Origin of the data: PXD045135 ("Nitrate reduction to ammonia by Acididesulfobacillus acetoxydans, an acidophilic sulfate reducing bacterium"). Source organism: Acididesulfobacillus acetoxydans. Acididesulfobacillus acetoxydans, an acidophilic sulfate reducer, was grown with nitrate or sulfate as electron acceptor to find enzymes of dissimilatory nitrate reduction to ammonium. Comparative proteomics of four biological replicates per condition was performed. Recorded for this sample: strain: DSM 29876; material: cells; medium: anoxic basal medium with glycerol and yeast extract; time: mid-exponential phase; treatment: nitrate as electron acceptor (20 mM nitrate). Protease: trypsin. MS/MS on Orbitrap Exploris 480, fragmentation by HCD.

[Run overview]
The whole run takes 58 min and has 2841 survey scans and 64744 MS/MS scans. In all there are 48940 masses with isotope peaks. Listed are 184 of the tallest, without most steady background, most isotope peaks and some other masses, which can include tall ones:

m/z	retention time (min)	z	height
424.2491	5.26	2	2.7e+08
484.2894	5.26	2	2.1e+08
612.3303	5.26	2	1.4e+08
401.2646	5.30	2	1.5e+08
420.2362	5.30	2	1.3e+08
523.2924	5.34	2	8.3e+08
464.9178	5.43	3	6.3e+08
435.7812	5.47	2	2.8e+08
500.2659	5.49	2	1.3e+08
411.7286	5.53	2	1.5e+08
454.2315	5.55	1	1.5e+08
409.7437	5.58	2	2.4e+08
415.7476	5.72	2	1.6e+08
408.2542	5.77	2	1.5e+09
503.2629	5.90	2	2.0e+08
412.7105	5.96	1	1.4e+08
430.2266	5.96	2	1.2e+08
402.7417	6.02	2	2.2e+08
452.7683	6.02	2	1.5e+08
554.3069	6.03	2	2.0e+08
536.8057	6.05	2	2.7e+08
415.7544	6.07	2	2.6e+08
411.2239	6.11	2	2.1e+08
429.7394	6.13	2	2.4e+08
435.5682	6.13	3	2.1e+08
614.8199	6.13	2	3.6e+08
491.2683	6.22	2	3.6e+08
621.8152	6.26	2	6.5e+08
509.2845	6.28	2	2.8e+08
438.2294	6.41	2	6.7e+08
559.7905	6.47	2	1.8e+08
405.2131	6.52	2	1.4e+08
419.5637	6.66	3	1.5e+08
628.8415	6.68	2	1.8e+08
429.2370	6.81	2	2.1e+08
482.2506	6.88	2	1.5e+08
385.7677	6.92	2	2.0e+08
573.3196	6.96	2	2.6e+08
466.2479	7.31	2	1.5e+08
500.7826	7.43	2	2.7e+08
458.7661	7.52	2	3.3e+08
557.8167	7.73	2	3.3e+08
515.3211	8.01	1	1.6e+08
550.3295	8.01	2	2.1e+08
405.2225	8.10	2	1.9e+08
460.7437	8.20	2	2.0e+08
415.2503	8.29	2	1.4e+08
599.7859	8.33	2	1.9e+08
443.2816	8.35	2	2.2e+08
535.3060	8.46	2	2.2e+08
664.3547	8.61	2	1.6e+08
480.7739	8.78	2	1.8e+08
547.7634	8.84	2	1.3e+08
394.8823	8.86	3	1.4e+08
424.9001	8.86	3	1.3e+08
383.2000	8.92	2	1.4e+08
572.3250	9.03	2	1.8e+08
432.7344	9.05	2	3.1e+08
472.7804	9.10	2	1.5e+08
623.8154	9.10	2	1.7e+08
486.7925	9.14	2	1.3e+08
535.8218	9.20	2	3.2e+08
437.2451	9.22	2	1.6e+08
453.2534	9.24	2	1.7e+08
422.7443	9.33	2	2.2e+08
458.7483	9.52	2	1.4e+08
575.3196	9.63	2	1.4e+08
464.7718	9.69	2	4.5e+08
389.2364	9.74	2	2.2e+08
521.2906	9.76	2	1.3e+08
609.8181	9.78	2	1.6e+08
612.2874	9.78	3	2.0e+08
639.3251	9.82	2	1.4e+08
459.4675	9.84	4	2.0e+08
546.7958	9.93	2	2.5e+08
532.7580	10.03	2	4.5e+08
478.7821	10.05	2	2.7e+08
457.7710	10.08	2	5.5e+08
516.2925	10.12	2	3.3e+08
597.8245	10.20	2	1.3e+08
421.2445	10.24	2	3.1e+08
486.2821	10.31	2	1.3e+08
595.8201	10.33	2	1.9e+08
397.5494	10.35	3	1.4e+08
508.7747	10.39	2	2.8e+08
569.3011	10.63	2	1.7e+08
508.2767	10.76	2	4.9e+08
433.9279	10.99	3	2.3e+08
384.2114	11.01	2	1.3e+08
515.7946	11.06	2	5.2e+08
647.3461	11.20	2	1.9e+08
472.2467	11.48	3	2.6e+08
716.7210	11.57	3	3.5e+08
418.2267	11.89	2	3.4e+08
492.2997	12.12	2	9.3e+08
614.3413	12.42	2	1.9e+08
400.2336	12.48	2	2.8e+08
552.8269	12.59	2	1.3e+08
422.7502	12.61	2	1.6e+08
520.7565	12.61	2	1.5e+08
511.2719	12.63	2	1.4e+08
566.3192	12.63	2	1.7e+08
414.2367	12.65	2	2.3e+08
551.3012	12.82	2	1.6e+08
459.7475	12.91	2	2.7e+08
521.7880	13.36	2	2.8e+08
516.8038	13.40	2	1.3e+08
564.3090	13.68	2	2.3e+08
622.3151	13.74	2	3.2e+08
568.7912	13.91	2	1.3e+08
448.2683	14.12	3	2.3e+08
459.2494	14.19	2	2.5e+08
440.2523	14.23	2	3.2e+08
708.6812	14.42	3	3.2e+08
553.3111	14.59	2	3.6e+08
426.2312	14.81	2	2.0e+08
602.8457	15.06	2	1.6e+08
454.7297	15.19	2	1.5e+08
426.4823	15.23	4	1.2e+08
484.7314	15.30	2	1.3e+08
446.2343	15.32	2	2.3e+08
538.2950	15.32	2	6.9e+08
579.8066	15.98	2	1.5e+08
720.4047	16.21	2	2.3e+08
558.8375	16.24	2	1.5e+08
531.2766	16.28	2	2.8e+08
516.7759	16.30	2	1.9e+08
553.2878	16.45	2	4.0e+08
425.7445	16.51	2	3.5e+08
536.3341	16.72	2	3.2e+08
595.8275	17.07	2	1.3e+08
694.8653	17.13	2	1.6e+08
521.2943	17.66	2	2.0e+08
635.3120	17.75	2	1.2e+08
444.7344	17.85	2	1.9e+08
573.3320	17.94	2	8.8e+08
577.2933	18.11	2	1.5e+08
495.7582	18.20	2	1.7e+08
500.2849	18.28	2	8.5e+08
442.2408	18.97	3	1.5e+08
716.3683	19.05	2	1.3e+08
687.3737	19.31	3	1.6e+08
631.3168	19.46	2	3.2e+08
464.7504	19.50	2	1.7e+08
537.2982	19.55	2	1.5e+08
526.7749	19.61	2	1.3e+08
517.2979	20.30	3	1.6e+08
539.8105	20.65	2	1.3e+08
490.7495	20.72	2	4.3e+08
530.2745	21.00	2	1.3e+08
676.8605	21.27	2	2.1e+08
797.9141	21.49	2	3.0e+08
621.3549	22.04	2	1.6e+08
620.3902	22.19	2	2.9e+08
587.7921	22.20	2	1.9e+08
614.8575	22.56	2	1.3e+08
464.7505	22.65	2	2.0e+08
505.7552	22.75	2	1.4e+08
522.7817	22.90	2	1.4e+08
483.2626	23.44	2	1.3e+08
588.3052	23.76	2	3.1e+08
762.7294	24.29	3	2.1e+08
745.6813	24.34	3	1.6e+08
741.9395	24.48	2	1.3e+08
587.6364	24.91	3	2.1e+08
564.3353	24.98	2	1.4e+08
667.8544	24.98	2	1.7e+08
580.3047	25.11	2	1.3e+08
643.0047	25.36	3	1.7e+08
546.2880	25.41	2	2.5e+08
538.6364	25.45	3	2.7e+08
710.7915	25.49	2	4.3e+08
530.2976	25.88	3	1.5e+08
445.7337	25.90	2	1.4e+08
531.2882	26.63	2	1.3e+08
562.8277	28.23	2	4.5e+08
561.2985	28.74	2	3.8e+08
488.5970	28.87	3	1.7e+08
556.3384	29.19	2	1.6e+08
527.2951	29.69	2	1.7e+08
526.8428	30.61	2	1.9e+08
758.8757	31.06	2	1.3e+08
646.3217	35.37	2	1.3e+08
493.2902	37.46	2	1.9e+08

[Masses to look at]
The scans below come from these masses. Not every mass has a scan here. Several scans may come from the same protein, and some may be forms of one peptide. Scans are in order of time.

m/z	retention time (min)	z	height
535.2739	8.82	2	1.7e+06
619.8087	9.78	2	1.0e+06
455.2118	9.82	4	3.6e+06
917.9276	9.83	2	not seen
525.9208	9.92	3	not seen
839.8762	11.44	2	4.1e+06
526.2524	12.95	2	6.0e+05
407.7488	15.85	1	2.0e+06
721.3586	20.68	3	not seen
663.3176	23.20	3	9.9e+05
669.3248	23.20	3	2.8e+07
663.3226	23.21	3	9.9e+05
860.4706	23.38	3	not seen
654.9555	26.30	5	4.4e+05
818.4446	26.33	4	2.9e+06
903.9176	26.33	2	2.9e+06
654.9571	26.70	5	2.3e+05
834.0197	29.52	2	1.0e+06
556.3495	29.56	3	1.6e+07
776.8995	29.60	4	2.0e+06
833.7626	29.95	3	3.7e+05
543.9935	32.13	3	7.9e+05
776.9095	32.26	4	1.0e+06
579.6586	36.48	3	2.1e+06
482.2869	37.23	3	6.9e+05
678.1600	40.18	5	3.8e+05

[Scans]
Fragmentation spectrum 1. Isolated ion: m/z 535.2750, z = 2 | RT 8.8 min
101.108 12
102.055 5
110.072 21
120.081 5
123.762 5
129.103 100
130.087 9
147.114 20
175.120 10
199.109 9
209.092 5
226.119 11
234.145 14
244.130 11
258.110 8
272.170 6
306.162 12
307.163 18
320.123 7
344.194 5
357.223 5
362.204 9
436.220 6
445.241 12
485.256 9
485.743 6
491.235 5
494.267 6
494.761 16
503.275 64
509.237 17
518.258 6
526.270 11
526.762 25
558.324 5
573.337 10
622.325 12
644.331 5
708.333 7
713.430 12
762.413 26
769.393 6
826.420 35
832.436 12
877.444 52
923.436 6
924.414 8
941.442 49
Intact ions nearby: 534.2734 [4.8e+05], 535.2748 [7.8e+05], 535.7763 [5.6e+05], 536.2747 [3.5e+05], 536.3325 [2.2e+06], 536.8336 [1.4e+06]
Ion assignments:
  147.114 y(1) +K
  234.145 y(2) +S
  362.204 y(3) +Q
  509.237 y(4) +M[+15.9949]
  622.325 y(5) +L
  769.393 y(6) +F
  826.420 y(7) +G
  941.442 y(8) +D
  244.130 b(2) +KD
  708.333 b(6)
  923.436 b(8) +QS
  129.103 y(1)-H2O
  130.087 y(1)-NH3
  344.194 y(3)-H2O
  445.241 y(4)-CH4SO
  491.235 y(4)-H2O
  558.324 y(5)-CH4SO
  762.413 y(7)-CH4SO
  877.444 y(8)-CH4SO
  924.414 y(8)-NH3
  226.119 b(2)-H2O
  101.108 a(1)
  503.275 prec-CH4SO++
  526.270 prec-H2O++
  526.762 prec-NH3++
  320.123 internal DGF
  120.081 Imm-F
Suggested sequence: KDGFLM[+15.9949]QSK [0.99]

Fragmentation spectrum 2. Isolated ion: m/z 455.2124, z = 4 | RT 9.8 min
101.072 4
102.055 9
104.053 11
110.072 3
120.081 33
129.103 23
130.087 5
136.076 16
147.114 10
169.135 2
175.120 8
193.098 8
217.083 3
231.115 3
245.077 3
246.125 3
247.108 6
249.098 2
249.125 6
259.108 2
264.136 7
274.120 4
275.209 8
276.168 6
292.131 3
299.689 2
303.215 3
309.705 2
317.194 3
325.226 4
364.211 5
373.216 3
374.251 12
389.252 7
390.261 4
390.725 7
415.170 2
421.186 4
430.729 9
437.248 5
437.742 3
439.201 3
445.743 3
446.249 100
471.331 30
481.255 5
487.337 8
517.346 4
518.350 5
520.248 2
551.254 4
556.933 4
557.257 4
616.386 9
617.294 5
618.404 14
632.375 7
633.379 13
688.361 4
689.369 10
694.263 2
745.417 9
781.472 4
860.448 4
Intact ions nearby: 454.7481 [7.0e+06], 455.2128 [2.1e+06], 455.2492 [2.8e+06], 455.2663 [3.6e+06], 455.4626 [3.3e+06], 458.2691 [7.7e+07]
Ion assignments:
  175.120 y(1) +R
  303.215 y(2) +K
  374.251 y(3) +A
  487.337 y(4) +L
  616.386 y(5) +E
  745.417 y(6) +E
  373.216 y(6)++
  860.448 y(7) +D
  430.729 y(7)++
  481.255 y(8)++ +T
  520.248 y(13)+++
  694.263 b(6)
  299.689 y(5)-H2O++
  364.211 y(6)-H2O++
  101.072 Imm-Q
  102.055 Imm-E
  104.053 Imm-M
  110.072 Imm-H
  136.076 Imm-Y
Suggested sequence: MQHEAN[-17.0265]YTDEELAKR [0.45] or MQ[-17.0265]HEANYTDEELAKR [0.25]
The fragments leave the site open.

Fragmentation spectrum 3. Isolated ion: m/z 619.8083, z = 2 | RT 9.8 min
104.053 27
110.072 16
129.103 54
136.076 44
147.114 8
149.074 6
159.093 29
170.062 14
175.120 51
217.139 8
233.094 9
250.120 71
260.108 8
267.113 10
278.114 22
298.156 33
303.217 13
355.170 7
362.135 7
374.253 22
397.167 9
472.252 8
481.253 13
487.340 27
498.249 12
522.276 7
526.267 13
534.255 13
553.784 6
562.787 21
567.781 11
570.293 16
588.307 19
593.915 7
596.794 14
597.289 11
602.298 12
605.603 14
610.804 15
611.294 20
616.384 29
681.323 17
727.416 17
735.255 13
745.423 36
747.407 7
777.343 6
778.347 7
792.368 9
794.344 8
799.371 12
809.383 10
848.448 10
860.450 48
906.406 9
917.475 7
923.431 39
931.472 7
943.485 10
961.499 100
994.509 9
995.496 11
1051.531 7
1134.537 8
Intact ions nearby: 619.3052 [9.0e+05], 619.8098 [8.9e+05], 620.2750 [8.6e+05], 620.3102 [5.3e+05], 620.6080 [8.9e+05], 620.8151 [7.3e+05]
Ion assignments:
  175.120 y(1) +R
  303.217 y(2) +K
  374.253 y(3) +A
  487.340 y(4) +L
  616.384 y(5) +E
  745.423 y(6) +E
  860.450 y(7) +D
  961.499 y(8) +T
  481.253 y(8)++
  562.787 y(9)++ +Y
  278.114 b(2) +NY
  727.416 y(6)-H2O
  943.485 y(8)-H2O
  472.252 y(8)-H2O++
  553.784 y(9)-H2O++
  260.108 b(2)-H2O
  362.135 b(3)-NH3
  735.255 b(6)-NH3
  250.120 a(2)
  610.804 prec-H2O++
  611.294 prec-NH3++
  136.076 Imm-Y
Suggested sequence: NYTDEELAKR [0.99]

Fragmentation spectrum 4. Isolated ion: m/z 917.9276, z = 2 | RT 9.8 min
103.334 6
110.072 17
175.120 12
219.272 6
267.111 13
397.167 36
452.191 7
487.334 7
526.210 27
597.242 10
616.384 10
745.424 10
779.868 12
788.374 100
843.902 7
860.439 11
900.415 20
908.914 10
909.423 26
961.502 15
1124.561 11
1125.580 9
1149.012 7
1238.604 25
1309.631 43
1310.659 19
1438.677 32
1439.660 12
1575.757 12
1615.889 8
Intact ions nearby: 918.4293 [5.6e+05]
Compared with scan 3, this peptide measures about 596.24 Da heavier. The peaks in common include scan 3's y(1), y(4), y(5), y(6), y(7) and y(8).
Ion assignments:
  175.120 y(1) +R
  487.334 y(4) +LAK
  616.384 y(5) +E
  745.424 y(6) +E
  860.439 y(7) +D
  961.502 y(8) +T
  1124.561 y(9) +Y
  1238.604 y(10) +N
  1309.631 y(11) +A
  1438.677 y(12) +E
  1575.757 y(13) +H
  788.374 y(13)++
  397.167 b(3) +MQH
  526.210 b(4) +E
  597.242 b(5) +A
  779.868 y(13)-NH3++
  843.902 y(14)-NH3++
  908.914 prec-H2O++
  909.423 prec-NH3++
  267.111 internal HE
  452.191 internal HEAN
  110.072 Imm-H
Suggested sequence: MQHEANYTDEELAKR [0.99]

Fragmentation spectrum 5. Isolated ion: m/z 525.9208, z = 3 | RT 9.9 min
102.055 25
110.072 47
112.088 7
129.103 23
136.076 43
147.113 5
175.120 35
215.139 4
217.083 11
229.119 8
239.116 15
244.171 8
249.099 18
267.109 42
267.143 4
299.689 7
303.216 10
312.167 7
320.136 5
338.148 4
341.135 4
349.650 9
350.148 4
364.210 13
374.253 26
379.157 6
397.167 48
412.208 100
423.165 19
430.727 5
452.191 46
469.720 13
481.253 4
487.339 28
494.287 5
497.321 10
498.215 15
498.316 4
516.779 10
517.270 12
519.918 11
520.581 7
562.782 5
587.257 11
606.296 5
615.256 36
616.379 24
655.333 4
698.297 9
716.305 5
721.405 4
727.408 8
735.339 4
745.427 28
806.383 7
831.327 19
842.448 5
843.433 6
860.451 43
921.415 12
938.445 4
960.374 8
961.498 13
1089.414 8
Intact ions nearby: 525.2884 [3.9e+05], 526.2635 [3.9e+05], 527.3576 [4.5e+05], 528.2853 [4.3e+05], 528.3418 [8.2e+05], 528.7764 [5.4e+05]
Against scan 4, this peptide measures about 259.10 Da lighter. Shared peaks include scan 4's y(1), y(4), y(5), y(6), y(7) and y(8). Moved by the same mass: that scan's b(4) to 267.109 (b(2) here), b(5) to 338.148 (b(3) here).
Ion assignments:
  175.120 y(1) +R
  303.216 y(2) +K
  374.253 y(3) +A
  487.339 y(4) +L
  244.171 y(4)++
  616.379 y(5) +E
  745.427 y(6) +E
  860.451 y(7) +D
  430.727 y(7)++
  961.498 y(8) +T
  481.253 y(8)++
  562.782 y(9)++ +Y
  655.333 y(11)++ +AN
  267.109 b(2) +HE
  338.148 b(3) +A
  452.191 b(4) +N
  615.256 b(5) +Y
  716.305 b(6) +T
  831.327 b(7) +D
  960.374 b(8) +E
  1089.414 b(9) +E
  299.689 y(5)-H2O++
  727.408 y(6)-H2O
  364.210 y(6)-H2O++
  842.448 y(7)-H2O
  843.433 y(7)-NH3
  249.099 b(2)-H2O
  320.136 b(3)-H2O
  698.297 b(6)-H2O
  349.650 b(6)-H2O++
  239.116 a(2)
  587.257 a(5)
  519.918 prec-H2O+++
  217.083 internal TD
  102.055 Imm-E
  110.072 Imm-H
  112.088 Imm-R-NH3
  136.076 Imm-Y
Suggested sequence: HEANYTDEELAKR [0.99]

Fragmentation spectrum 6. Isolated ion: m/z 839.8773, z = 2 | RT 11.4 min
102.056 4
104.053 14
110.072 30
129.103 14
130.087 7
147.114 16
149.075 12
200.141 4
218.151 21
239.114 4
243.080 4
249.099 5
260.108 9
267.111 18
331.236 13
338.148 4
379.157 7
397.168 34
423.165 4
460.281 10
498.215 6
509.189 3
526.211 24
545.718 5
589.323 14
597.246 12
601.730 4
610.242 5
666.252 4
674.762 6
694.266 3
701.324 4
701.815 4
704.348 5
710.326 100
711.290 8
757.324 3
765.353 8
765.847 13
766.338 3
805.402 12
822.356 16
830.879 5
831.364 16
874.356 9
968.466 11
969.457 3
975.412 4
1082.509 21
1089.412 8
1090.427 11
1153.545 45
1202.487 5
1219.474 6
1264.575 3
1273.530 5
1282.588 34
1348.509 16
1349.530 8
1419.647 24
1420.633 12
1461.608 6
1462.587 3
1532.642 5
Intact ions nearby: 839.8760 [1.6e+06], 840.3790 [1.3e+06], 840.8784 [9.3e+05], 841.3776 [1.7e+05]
Relative to scan 4, the neutral mass is about 156.10 Da lighter. Recurring here: scan 4's b(3), b(4) and b(5). Shifted by that mass: that scan's y(4) to 331.236 (y(3) here), y(5) to 460.281 (y(4) here), y(6) to 589.323 (y(5) here), y(7) to 704.348 (y(6) here), y(8) to 805.402 (y(7) here).
Ion assignments:
  147.114 y(1) +K
  218.151 y(2) +A
  331.236 y(3) +L
  460.281 y(4) +E
  589.323 y(5) +E
  704.348 y(6) +D
  805.402 y(7) +T
  968.466 y(8) +Y
  1082.509 y(9) +N
  1153.545 y(10) +A
  1282.588 y(11) +E
  1419.647 y(12) +H
  710.326 y(12)++
  260.108 b(2) +MQ
  397.168 b(3) +H
  526.211 b(4) +E
  597.246 b(5) +A
  711.290 b(6) +N
  874.356 b(7) +Y
  975.412 b(8) +T
  1090.427 b(9) +D
  545.718 b(9)++
  1219.474 b(10) +E
  610.242 b(10)++
  1348.509 b(11) +E
  674.762 b(11)++
  1461.608 b(12) +L
  1532.642 b(13) +A
  129.103 y(1)-H2O
  130.087 y(1)-NH3
  200.141 y(2)-H2O
  1264.575 y(11)-H2O
  701.324 y(12)-H2O++
  701.815 y(12)-NH3++
  765.353 y(13)-H2O++
  765.847 y(13)-NH3++
  243.080 b(2)-NH3
  379.157 b(3)-H2O
  509.189 b(4)-NH3
  694.266 b(6)-NH3
  601.730 b(10)-NH3++
  666.252 b(11)-NH3++
  498.215 a(4)
  830.879 prec-H2O++
  831.364 prec-NH3++
  239.114 internal HE-CO
  249.099 internal HE-H2O
  267.111 internal HE
  338.148 internal HEA
  102.056 Imm-E
  104.053 Imm-M
  110.072 Imm-H
Suggested sequence: MQHEANYTDEELAK [0.99]

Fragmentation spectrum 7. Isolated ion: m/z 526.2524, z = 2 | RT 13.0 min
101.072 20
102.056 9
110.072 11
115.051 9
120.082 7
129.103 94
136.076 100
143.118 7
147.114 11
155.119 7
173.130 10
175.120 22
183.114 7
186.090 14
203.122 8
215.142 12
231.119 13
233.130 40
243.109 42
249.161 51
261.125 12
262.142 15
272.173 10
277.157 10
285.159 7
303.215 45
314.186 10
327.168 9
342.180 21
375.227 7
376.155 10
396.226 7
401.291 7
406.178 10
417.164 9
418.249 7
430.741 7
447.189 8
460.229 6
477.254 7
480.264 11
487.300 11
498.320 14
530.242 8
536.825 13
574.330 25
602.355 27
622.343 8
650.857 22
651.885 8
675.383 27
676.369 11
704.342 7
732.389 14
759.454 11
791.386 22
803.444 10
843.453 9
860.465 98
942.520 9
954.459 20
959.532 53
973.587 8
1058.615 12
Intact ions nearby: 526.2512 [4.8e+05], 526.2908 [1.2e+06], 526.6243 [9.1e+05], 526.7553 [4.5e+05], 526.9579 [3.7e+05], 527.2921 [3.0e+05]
Ion assignments:
  262.142 y(2) +KD
  375.227 y(3) +L
  791.386 y(7)
  954.459 y(8) +Y
  261.125 b(2) +PY
  376.155 b(3) +D
  447.189 b(4) +A
  233.130 a(2)
  417.164 internal DATE
  102.056 Imm-E
  136.076 Imm-Y
Suggested sequence: PYDATELKD [0.80]

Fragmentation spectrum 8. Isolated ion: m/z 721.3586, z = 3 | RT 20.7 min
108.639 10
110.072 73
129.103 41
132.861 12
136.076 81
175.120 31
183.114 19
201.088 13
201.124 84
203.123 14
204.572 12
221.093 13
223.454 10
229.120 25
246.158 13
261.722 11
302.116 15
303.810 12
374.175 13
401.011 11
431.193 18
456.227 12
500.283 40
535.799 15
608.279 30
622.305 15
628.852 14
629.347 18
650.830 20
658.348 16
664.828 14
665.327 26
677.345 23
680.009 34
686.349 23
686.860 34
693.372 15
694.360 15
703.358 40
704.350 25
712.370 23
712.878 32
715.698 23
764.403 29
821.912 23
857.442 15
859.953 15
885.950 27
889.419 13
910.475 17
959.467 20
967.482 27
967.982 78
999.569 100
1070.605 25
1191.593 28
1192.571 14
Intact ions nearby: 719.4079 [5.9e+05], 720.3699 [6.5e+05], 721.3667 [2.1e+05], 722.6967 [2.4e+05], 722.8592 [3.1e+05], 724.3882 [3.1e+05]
Ion assignments:
  175.120 y(1) +R
  999.569 y(9)
  500.283 y(9)++
  1070.605 y(10) +A
  535.799 y(10)++
  628.852 y(11)++ +W
  686.349 y(12)++ +D
  764.403 y(14)++ +GV
  821.912 y(15)++ +D
  857.442 y(16)++ +A
  885.950 y(17)++ +G
  967.482 y(18)++ +Y
  229.120 b(2) +EV
  677.345 y(12)-H2O++
  374.175 b(3)-H2O
  431.193 b(4)-H2O
  201.124 a(2)
  715.698 prec-NH3+++
  201.088 internal EA
  221.093 internal YG
  302.116 internal DW
  136.076 Imm-Y
Suggested sequence: EVYGADGVDWAPEAEAKAKR [0.99]

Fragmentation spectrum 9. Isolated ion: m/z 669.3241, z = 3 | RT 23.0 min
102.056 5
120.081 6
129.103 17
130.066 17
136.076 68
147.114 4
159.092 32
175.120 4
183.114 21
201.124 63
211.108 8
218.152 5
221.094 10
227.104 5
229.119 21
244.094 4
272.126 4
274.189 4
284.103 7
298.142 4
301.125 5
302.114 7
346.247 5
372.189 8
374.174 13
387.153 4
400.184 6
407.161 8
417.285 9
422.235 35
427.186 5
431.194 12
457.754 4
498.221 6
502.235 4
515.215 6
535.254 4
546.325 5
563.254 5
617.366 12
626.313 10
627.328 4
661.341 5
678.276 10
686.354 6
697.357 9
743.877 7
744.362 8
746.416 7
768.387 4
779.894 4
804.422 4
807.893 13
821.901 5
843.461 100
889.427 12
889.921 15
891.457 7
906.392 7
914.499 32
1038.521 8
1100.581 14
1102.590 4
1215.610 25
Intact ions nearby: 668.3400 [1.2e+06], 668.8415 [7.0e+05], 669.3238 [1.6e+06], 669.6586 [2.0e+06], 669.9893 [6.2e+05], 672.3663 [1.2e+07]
Against scan 8, the neutral mass is about 156.10 Da lighter. Shared peaks include scan 8's b(2). Shifted by that mass, divided by the ion's charge: scan 8's y(9) to 843.461 (y(8) here), y(9)++ to 422.235 (y(8)++ here), y(10) to 914.499 (y(9) here), y(10)++ to 457.754 (y(9)++ here), y(14)++ to 686.354 (y(13)++ here).
Ion assignments:
  147.114 y(1) +K
  218.152 y(2) +A
  346.247 y(3) +K
  417.285 y(4) +A
  546.325 y(5) +E
  617.366 y(6) +A
  746.416 y(7) +E
  843.461 y(8) +P
  422.235 y(8)++
  914.499 y(9) +A
  457.754 y(9)++
  1100.581 y(10) +W
  1215.610 y(11) +D
  686.354 y(13)++ +GV
  807.893 y(16)++ +GAD
  889.427 y(17)++ +Y
  626.313 y(18)+++ +V
  229.119 b(2) +EV
  906.392 b(9)
  129.103 y(1)-H2O
  211.108 b(2)-H2O
  374.174 b(3)-H2O
  431.194 b(4)-H2O
  502.235 b(5)-H2O
  102.056 a(1)
  201.124 a(2)
  221.094 internal YG
  227.104 internal PE
  244.094 internal GAD
  272.126 internal DGV
  298.142 internal APE
  302.114 internal DW
  387.153 internal DGVD
  407.161 internal YGAD
  427.186 internal PEAE
  498.221 internal PEAEA
  136.076 Imm-Y
  159.092 Imm-W
  889.921 y(17)++ isotope
Suggested sequence: EVYGADGVDWAPEAEAKAK [0.99]

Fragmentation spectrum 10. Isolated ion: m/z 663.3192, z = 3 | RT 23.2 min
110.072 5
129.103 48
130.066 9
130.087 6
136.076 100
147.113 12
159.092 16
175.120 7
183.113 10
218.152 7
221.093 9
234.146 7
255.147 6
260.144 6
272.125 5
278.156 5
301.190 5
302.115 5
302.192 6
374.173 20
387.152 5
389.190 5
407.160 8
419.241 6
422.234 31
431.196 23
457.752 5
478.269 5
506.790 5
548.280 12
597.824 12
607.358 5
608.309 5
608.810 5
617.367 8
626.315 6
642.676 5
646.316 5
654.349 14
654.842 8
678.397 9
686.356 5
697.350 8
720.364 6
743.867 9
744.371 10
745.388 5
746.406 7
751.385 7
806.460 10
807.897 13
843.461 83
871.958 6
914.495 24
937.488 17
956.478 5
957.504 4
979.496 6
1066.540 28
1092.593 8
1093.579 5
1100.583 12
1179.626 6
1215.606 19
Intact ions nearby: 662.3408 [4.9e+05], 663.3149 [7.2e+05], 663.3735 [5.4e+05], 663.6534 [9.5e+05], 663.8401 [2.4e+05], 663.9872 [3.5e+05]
Relative to scan 9, the neutral mass is about 18.01 Da lighter. Recurring here: that scan's y(8)++, y(9), y(9)++, y(10), y(11), y(13)++, y(16)++ and y(18)+++.
Ion assignments:
  147.113 y(1) +K
  218.152 y(2) +A
  617.367 y(6)
  746.406 y(7) +E
  843.461 y(8) +P
  422.234 y(8)++
  914.495 y(9) +A
  457.752 y(9)++
  1100.583 y(10) +W
  1215.606 y(11) +D
  608.309 y(11)++
  686.356 y(13)++ +GV
  743.867 y(14)++ +D
  807.897 y(16)++ +GA
  626.315 y(18)+++ +VY
  374.173 b(3) +[-18.0106]-EVY
  431.196 b(4) +G
  129.103 y(1)-H2O
  130.087 y(1)-NH3
  183.113 a(2)
  221.093 internal YG
  272.125 internal DGV
  302.115 internal DW
  387.152 internal DGVD
  407.160 internal YGAD
  136.076 Imm-Y
  159.092 Imm-W
  608.810 y(11)++ isotope
  744.371 y(14)++ isotope
Suggested sequence: [-18.0106]-EVYGADGVDWAPEAEAKAK [0.75]

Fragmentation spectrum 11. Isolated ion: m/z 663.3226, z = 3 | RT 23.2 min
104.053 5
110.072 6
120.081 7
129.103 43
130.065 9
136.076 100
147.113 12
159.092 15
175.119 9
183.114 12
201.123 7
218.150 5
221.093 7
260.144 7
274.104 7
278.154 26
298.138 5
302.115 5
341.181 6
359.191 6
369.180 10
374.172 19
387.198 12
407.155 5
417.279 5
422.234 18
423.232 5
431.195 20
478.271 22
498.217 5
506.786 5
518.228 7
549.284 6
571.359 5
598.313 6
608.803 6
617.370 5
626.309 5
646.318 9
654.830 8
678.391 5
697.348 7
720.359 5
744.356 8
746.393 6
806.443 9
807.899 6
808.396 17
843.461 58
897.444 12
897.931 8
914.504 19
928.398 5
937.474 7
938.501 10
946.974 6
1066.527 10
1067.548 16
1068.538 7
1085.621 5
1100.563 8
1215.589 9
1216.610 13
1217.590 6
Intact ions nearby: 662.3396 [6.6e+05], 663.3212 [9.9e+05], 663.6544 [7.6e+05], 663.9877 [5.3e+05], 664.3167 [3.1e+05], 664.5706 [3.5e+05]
Relative to scan 9, the neutral mass is about 18.00 Da lighter. The peaks in common include scan 9's y(6), y(8), y(8)++, y(9), y(10), y(11), y(16)++ and y(18)+++.
Ion assignments:
  147.113 y(1) +K
  218.150 y(2) +A
  417.279 y(4) +AK
  617.370 y(6) +AE
  746.393 y(7) +E
  843.461 y(8) +P
  422.234 y(8)++
  914.504 y(9) +A
  1100.563 y(10) +W
  1215.589 y(11) +D
  807.899 y(16)++
  626.309 y(18)+++ +VY
  374.172 b(3) +[-18.0106]-EVY
  431.195 b(4) +G
  129.103 y(1)-H2O
  201.123 y(2)-NH3
  183.114 a(2)
  221.093 internal YG
  298.138 internal APE
  302.115 internal DW
  369.180 internal APEA
  407.155 internal YGAD
  498.217 internal PEAEA
  136.076 Imm-Y
  159.092 Imm-W
Suggested sequence: [-18.0106]-EVYGADGVDWAPEAEAKAK [0.75]

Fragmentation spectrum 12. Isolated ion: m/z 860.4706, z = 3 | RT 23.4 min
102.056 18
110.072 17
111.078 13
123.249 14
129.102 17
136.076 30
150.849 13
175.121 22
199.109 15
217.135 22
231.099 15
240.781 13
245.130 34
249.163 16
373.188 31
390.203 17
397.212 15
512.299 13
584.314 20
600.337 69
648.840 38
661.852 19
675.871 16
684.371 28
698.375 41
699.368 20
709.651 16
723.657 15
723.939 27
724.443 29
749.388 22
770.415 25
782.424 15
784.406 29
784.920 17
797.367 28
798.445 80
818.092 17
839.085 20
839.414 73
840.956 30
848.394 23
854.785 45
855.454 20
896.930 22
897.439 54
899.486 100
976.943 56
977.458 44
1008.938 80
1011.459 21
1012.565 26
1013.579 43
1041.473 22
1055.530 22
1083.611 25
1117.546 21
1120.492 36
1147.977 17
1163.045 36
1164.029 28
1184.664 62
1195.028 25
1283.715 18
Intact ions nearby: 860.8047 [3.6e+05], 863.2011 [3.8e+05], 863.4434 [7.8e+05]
Ion assignments:
  390.203 y(4)
  600.337 y(6) +PL
  798.445 y(8) +PT
  899.486 y(9) +T
  1012.565 y(10) +I
  1083.611 y(11) +A
  1184.664 y(12) +T
  1283.715 y(13) +V
  512.299 b(4)
  584.314 b(10)++
  648.840 b(11)++ +E
  698.375 b(12)++ +V
  784.406 b(14)++ +TA
  840.956 b(15)++ +I
  129.102 y(1)-H2O
  373.188 b(7)-H2O++
  854.785 prec-NH3+++
  397.212 internal TPTP
  102.056 Imm-E
  136.076 Imm-Y
Suggested sequence: LQNRPD[-18.0106]GKYIEVTAITPTPLGEGK [0.25] or LQNRPDGKYIE[-18.0106]VTAITPTPLGEGK [0.10]
The fragments leave the site open.

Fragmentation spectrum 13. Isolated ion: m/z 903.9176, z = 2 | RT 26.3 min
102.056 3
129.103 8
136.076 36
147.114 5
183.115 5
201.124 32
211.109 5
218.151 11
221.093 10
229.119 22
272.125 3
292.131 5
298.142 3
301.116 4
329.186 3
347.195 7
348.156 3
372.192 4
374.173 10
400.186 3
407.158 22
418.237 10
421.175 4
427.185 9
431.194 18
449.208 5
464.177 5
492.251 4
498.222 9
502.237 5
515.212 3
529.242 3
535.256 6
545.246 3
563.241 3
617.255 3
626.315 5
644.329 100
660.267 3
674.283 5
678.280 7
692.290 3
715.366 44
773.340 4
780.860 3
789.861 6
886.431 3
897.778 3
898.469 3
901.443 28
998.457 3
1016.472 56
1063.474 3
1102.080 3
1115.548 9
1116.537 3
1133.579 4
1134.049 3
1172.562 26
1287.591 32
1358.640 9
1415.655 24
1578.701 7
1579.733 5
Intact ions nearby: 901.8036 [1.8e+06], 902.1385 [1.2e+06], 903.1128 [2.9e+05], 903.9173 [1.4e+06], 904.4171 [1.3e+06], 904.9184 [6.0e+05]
Against scan 9, this peptide measures about 199.13 Da lighter. Recurring here: scan 9's b(2), y(1) and y(2). Moved by the same mass: scan 9's y(5) to 347.195 (y(3) here), y(6) to 418.237 (y(4) here), y(8) to 644.329 (y(6) here), y(9) to 715.366 (y(7) here), y(10) to 901.443 (y(8) here).
Ion assignments:
  147.114 y(1) +K
  218.151 y(2) +A
  347.195 y(3) +E
  418.237 y(4) +A
  644.329 y(6) +PE
  715.366 y(7) +A
  901.443 y(8) +W
  1016.472 y(9) +D
  1115.548 y(10) +V
  1172.562 y(11) +G
  1287.591 y(12) +D
  1358.640 y(13) +A
  1415.655 y(14) +G
  1578.701 y(15) +Y
  789.861 y(15)++
  229.119 b(2) +EV
  449.208 b(4) +YG
  692.290 b(7) +ADG
  129.103 y(1)-H2O
  329.186 y(3)-H2O
  626.315 y(6)-H2O
  998.457 y(9)-H2O
  780.860 y(15)-H2O++
  211.109 b(2)-H2O
  374.173 b(3)-H2O
  431.194 b(4)-H2O
  502.237 b(5)-H2O
  617.255 b(6)-H2O
  674.283 b(7)-H2O
  773.340 b(8)-H2O
  102.056 a(1)
  201.124 a(2)
  221.093 internal YG
  272.125 internal DGV
  292.131 internal YGA
  298.142 internal APE
  301.116 internal GADG
  407.158 internal YGAD
  427.185 internal PEAE
  498.222 internal PEAEA
  136.076 Imm-Y
Suggested sequence: EVYGADGVDWAPEAEAK [0.99]

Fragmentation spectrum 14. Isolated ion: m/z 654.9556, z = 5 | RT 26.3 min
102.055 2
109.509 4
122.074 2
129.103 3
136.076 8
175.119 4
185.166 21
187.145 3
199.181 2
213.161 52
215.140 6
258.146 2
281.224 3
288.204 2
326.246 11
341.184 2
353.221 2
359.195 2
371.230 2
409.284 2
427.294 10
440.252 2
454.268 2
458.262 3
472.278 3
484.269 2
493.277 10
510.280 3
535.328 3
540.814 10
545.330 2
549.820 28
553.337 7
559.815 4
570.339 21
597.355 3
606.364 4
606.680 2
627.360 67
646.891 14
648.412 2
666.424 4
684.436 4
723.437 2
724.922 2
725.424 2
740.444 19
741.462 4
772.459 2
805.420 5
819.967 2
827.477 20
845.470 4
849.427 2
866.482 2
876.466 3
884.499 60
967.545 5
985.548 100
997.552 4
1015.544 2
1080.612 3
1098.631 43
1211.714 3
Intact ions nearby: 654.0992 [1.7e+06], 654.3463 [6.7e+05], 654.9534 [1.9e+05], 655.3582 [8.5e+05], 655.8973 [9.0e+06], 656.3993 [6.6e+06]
Ion assignments:
  545.330 y(5)
  772.459 y(7) +NL
  1015.544 y(9) +NE
  849.427 b(9)
  510.280 b(11)++ +AV
  559.815 b(12)++ +V
  819.967 b(17)++
  997.552 b(20)++ +PEE
  129.103 y(1)-H2O
  258.146 y(2)-H2O
  102.055 Imm-E
  136.076 Imm-Y
Suggested sequence: ALKMHGGGPAVVPGRPIPEEYVNENLGLVEK [0.90]
Probable co-eluting peptide: VLITGSLGPNALR, 2+, precursor 655.90. Ions: y(1) 175.119, b(2) 213.161, y(2) 288.204, b(3) 326.246, b(4) 427.294, y(5) 570.339, y(6) 627.360, y(7) 740.444, y(8) 827.477, y(9) 884.499, y(10) 985.548, y(11) 1098.631, y(12) 1211.714

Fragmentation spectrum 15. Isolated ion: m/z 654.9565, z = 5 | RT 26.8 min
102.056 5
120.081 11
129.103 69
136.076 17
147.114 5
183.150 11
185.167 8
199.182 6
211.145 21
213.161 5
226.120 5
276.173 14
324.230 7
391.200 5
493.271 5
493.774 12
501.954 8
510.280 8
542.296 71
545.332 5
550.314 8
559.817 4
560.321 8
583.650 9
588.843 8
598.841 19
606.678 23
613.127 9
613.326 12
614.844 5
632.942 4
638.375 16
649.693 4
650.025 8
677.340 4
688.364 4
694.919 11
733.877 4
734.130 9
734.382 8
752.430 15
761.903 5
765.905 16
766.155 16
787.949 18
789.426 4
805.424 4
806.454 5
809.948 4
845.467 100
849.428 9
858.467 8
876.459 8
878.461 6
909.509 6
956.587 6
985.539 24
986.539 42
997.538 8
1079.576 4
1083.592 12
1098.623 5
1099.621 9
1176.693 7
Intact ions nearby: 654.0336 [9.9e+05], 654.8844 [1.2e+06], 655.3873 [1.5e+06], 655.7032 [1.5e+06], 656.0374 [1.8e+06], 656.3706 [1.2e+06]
Same precursor as scan 14. Shared peaks include scan 14's b(11)++, b(12)++, b(20)++ and y(5).
Ion assignments:
  147.114 y(1) +K
  545.332 y(5)
  878.461 y(25)+++
  510.280 b(11)++
  559.817 b(12)++ +V
  997.538 b(20)++
  129.103 y(1)-H2O
  734.382 b(8)-H2O
  102.056 Imm-E
  136.076 Imm-Y
Suggested sequence: ALKMHGGGPAVVPGRPIPEEYVNENLGLVEK [0.60]

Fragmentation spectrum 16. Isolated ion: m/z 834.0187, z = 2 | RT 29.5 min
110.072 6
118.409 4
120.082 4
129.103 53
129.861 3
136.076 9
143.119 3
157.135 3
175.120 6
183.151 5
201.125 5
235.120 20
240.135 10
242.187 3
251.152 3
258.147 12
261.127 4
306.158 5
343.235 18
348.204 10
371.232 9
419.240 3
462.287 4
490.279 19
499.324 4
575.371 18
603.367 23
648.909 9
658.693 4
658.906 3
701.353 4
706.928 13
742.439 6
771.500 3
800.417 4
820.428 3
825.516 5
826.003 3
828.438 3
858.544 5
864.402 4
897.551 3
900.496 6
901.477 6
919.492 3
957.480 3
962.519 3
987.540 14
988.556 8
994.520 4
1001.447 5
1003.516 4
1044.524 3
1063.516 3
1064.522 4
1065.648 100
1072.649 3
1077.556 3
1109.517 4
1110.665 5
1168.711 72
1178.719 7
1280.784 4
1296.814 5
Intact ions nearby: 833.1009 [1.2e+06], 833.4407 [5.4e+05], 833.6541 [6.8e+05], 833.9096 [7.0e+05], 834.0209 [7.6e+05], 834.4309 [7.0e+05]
Ion assignments:
  175.120 y(1) +R
  858.544 y(8)
  1168.711 y(11) +PNV
  1296.814 y(12) +K
  648.909 y(12)++
  201.125 b(2) +LS
  258.147 b(3) +G
  371.232 b(4) +L
  499.324 b(5) +K
  240.135 b(3)-H2O
  343.235 a(4)
  825.516 prec-NH3++
Suggested sequence: LSGLKPNVSVLVATIR [0.90]

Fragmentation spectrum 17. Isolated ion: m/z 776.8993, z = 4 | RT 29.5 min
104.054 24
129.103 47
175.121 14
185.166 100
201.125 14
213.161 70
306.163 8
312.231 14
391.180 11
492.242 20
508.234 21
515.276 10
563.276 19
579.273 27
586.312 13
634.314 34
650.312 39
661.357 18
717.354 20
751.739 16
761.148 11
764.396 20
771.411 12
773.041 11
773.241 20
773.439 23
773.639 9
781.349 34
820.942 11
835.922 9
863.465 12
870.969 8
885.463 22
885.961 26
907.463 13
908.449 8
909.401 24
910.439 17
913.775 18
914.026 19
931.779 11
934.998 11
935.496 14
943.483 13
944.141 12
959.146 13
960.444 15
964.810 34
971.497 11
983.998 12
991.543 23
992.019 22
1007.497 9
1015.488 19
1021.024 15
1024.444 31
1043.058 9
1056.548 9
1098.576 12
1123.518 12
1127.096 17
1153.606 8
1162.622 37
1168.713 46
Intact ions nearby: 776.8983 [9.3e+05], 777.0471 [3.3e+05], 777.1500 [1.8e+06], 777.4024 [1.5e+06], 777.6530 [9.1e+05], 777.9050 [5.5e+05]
Ion assignments:
  175.121 y(1) +R
  306.163 y(2) +M
  492.242 y(3) +W
  563.276 y(4) +A
  634.314 y(5) +A
  781.349 y(6) +M[+15.9949]
  391.180 y(6)++
  909.401 y(8) +GA
  1024.444 y(9) +D
  1123.518 y(10) +V
  1015.488 y(18)++
  931.779 y(25)+++
  964.810 y(26)+++ +V
  213.161 b(2) +IV
  312.231 b(3) +V
  661.357 b(6) +AYD
  991.543 b(18)++
  1098.576 b(20)++ +VD
  1127.096 b(21)++ +G
  751.739 b(21)+++
  1162.622 b(22)++ +A
  717.354 y(6)-CH4SO
  960.444 y(9)-CH4SO
  1153.606 b(22)-H2O++
  185.166 a(2)
  104.054 Imm-M
Suggested sequence: IVVAYDKTGKPITTHDLEVDGAM[+15.9949]AAWMR [0.65] or IVVAYDKTGKPITTHDLEVDGAMAAWM[+15.9949]R [0.30]
The fragments leave the site open.

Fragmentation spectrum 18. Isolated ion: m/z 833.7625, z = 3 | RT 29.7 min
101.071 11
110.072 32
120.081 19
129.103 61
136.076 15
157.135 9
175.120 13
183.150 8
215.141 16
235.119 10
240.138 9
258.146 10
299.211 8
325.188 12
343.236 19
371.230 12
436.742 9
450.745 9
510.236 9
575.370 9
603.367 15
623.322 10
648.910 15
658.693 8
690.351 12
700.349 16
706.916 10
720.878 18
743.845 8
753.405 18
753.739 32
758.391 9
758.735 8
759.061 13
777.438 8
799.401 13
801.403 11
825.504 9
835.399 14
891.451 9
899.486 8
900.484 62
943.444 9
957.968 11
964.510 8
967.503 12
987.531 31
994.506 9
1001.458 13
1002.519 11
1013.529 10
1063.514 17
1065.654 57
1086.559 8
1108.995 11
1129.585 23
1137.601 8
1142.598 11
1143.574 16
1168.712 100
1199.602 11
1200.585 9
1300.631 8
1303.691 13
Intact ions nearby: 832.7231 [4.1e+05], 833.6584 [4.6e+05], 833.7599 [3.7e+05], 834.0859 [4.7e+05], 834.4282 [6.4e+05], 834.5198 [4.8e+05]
Ion assignments:
  175.120 y(1) +R
  690.351 y(6)
  900.484 y(8) +PL
  450.745 y(8)++
  1142.598 y(10) +EL
  258.146 b(3) +SAV
  510.236 b(5) +HD
  623.322 b(6) +I
  743.845 b(14)++
  240.138 b(3)-H2O
  1063.514 b(11)-H2O
  110.072 Imm-H
  120.081 Imm-F
Suggested sequence: SAVHDIGSAKDFEELPLLEGESR [0.90]

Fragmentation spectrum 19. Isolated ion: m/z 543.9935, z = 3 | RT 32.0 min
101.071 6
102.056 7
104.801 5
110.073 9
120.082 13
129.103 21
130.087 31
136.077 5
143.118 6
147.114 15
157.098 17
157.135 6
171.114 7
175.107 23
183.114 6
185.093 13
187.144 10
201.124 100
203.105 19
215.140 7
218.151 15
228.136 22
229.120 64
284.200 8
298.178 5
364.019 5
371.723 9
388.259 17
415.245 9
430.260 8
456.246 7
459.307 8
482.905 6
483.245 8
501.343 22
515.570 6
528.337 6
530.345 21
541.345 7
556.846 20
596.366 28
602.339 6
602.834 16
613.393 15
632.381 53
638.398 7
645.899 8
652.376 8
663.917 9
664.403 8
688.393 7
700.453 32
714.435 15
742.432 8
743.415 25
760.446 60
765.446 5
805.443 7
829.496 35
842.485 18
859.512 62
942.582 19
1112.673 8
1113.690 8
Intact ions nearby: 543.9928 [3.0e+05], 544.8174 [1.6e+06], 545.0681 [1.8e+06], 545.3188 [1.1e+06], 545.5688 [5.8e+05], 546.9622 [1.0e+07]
Ion assignments:
  147.114 y(1) +K
  459.307 y(4) +VRG
  530.345 y(5) +A
  700.453 y(7) +GL
  829.496 y(8) +E
  415.245 y(8)++
  942.582 y(9) +I
  528.337 y(10)++ +L
  556.846 y(11)++ +G
  613.393 y(12)++ +L
  663.917 y(13)++ +T
  714.435 y(14)++ +T
  203.105 b(2) +TT
  688.393 b(7)
  742.432 b(15)++
  129.103 y(1)-H2O
  130.087 y(1)-NH3
  185.093 b(2)-H2O
  175.107 a(2)
  284.200 internal LGL
  102.056 Imm-E
Suggested sequence: TTTTLGLIEGLAVRGK [0.99]
Probable co-eluting peptide: DIVQMIGIAK, 2+, precursor 544.32. Ions: y(2) 218.151, b(2) 229.120, y(4) 388.259, b(4) 456.246, y(5) 501.343, y(6) 632.381, y(7) 760.446, y(8) 859.512

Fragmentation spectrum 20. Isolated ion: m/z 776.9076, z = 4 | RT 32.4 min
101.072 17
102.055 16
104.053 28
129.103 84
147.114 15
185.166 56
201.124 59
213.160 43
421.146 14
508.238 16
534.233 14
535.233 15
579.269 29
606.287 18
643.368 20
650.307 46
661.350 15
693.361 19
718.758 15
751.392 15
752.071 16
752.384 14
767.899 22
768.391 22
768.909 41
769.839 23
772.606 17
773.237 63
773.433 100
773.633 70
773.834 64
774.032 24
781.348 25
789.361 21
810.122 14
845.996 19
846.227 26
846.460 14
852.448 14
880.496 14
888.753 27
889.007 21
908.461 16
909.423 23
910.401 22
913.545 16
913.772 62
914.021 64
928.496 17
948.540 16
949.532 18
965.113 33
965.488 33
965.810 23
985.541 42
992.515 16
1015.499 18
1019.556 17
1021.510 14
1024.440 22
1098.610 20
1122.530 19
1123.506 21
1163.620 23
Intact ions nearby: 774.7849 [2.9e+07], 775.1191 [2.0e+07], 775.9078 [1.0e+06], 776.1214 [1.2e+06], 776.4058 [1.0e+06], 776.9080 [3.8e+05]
Ion assignments:
  508.238 y(3) +WM[+15.9949]R
  579.269 y(4) +A
  650.307 y(5) +A
  781.348 y(6) +M
  909.423 y(8) +GA
  1024.440 y(9) +D
  1123.506 y(10) +V
  910.401 y(16)++
  213.160 b(2) +IV
  661.350 b(6)
  643.368 b(12)++
  185.166 a(2)
  102.055 Imm-E
  104.053 Imm-M
Suggested sequence: IVVAYDKTGKPITTHDLEVDGAMAAWM[+15.9949]R [0.90]

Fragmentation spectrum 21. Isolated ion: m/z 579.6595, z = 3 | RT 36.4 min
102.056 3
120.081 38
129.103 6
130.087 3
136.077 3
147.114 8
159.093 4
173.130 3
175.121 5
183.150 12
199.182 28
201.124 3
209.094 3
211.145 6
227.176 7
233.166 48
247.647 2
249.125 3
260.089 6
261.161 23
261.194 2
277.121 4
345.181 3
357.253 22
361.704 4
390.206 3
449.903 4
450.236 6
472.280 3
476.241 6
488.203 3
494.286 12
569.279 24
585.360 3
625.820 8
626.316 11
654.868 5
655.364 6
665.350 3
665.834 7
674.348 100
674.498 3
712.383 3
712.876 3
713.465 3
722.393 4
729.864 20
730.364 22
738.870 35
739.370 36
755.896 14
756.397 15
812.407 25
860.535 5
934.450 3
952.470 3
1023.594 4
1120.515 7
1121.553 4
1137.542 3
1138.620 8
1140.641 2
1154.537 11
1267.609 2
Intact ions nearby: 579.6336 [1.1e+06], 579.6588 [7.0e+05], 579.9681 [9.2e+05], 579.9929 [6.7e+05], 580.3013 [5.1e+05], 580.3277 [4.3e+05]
Ion assignments:
  147.114 y(1) +K
  357.253 y(3) +PL
  472.280 y(4) +D
  585.360 y(5) +I
  713.465 y(6) +K
  860.535 y(7) +F
  1023.594 y(8) +Y
  1138.620 y(9) +D
  654.868 y(11)++ +GL
  712.383 y(12)++ +D
  755.896 y(13)++ +S
  227.176 b(2) +LL
  129.103 y(1)-H2O
  130.087 y(1)-NH3
  199.182 a(2)
  260.089 internal SDG
  120.081 Imm-F
  136.077 Imm-Y
  655.364 y(11)++ isotope
  756.397 y(13)++ isotope
Suggested sequence: LLSDGLDYFKIDPLK [0.99]

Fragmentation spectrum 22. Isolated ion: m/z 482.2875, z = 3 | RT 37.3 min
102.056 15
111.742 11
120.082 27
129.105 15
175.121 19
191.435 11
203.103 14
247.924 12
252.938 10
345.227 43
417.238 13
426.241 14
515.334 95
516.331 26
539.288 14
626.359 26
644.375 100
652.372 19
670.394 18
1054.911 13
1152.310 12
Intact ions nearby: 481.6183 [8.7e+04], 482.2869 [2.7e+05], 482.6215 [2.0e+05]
Relative to scan 19, the neutral mass is about 185.12 Da lighter. Recurring here: scan 19's b(2). Moved by the same mass: scan 19's y(5) to 345.227 (y(3) here), y(7) to 515.334 (y(5) here), y(8) to 644.375 (y(6) here).
Ion assignments:
  175.121 y(1) +R
  345.227 y(3) +AV
  515.334 y(5) +GL
  644.375 y(6) +E
  203.103 b(2) +TT
  626.359 y(6)-H2O
  670.394 b(7)-H2O
  417.238 internal TTTL
  102.056 Imm-E
Suggested sequence: TTTTLGLIEGLAVR [0.90]

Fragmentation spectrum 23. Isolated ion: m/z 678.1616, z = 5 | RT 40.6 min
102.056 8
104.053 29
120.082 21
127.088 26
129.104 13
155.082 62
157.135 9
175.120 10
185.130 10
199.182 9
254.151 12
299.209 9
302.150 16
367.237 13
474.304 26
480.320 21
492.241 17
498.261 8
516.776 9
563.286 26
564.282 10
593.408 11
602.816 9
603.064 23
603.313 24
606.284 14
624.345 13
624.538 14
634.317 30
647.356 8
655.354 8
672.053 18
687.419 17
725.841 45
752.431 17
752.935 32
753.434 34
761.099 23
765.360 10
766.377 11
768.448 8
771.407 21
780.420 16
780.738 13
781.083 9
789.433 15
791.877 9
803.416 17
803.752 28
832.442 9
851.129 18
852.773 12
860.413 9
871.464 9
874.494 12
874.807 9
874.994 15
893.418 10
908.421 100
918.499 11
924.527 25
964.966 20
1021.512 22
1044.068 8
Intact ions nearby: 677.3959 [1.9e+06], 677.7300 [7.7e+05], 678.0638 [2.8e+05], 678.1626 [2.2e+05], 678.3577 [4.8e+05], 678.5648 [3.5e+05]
Ion assignments:
  175.120 y(1) +R
  492.241 y(3) +WM
  563.286 y(4) +A
  634.317 y(5) +A
  765.360 y(6) +M
  893.418 y(8) +GA
  299.209 b(3) +IGK
  687.419 b(13)++
  851.129 b(24)+++
  874.807 b(25)+++ +A
  918.499 b(26)+++ +M
  593.408 b(6)-NH3
  102.056 Imm-E
  104.053 Imm-M
Suggested sequence: IGKIVVAYDKTGKPITTHDLEVDGAMAAWMR [0.90]

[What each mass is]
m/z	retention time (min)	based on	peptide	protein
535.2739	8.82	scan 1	KDGFLM[+15.9949]QSK	fhs
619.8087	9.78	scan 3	NYTDEELAKR	fhs
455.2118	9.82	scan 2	MQHEAN[-17.0265]YTDEELAKR (only a guess)	fhs, if the peptide is right
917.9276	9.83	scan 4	MQHEANYTDEELAKR	fhs
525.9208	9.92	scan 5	HEANYTDEELAKR	fhs
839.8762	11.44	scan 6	MQHEANYTDEELAK	fhs
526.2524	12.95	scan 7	PYDATELKD (uncertain)	fhs, if the peptide is right
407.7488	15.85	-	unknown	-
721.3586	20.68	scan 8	EVYGADGVDWAPEAEAKAKR	fhs
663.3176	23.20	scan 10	[-18.0106]-EVYGADGVDWAPEAEAKAK (uncertain)	fhs, if the peptide is right
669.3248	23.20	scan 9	EVYGADGVDWAPEAEAKAK	fhs
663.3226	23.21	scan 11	[-18.0106]-EVYGADGVDWAPEAEAKAK (uncertain)	fhs, if the peptide is right
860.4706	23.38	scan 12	LQNRPD[-18.0106]GKYIEVTAITPTPLGEGK (only a guess)	fhs, if the peptide is right
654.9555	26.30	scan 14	ALKMHGGGPAVVPGRPIPEEYVNENLGLVEK	fhs
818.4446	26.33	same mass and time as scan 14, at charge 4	ALKMHGGGPAVVPGRPIPEEYVNENLGLVEK	fhs
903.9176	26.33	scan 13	EVYGADGVDWAPEAEAK	fhs
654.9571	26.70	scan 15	ALKMHGGGPAVVPGRPIPEEYVNENLGLVEK (uncertain)	fhs, if the peptide is right
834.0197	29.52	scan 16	LSGLKPNVSVLVATIR	fhs
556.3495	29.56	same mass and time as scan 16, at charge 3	LSGLKPNVSVLVATIR	fhs
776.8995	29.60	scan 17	IVVAYDKTGKPITTHDLEVDGAM[+15.9949]AAWMR (site uncertain)	fhs
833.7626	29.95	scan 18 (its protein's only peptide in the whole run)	SAVHDIGSAKDFEELPLLEGESR	Threonylcarbamoyladenosine tRNA methylthiotransferase MtaB (A0A8S0X7Q8) (rests on one peptide)
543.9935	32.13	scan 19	TTTTLGLIEGLAVRGK	fhs
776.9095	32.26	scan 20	IVVAYDKTGKPITTHDLEVDGAMAAWM[+15.9949]R	fhs
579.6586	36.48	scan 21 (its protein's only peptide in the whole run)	LLSDGLDYFKIDPLK	DUF4160 domain-containing protein (A0A8S0WXT3) (rests on one peptide)
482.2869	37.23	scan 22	TTTTLGLIEGLAVR	fhs
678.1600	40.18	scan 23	IGKIVVAYDKTGKPITTHDLEVDGAMAAWMR	fhs

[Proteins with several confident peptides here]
- Scans 1, 3, 4, 5, 6, 8, 9, 13, 14, 16, 17, 19, 20, 22 and 23: 14 peptides of Formate--tetrahydrofolate ligase (fhs, A0A8S0VVP6). These scans cover residues 80-95, 156-170, 206-214, 240-270, 338-384 and 482-501 of its 586 residues. Scans 2, 7, 10, 11, 12 and 15 may belong here too.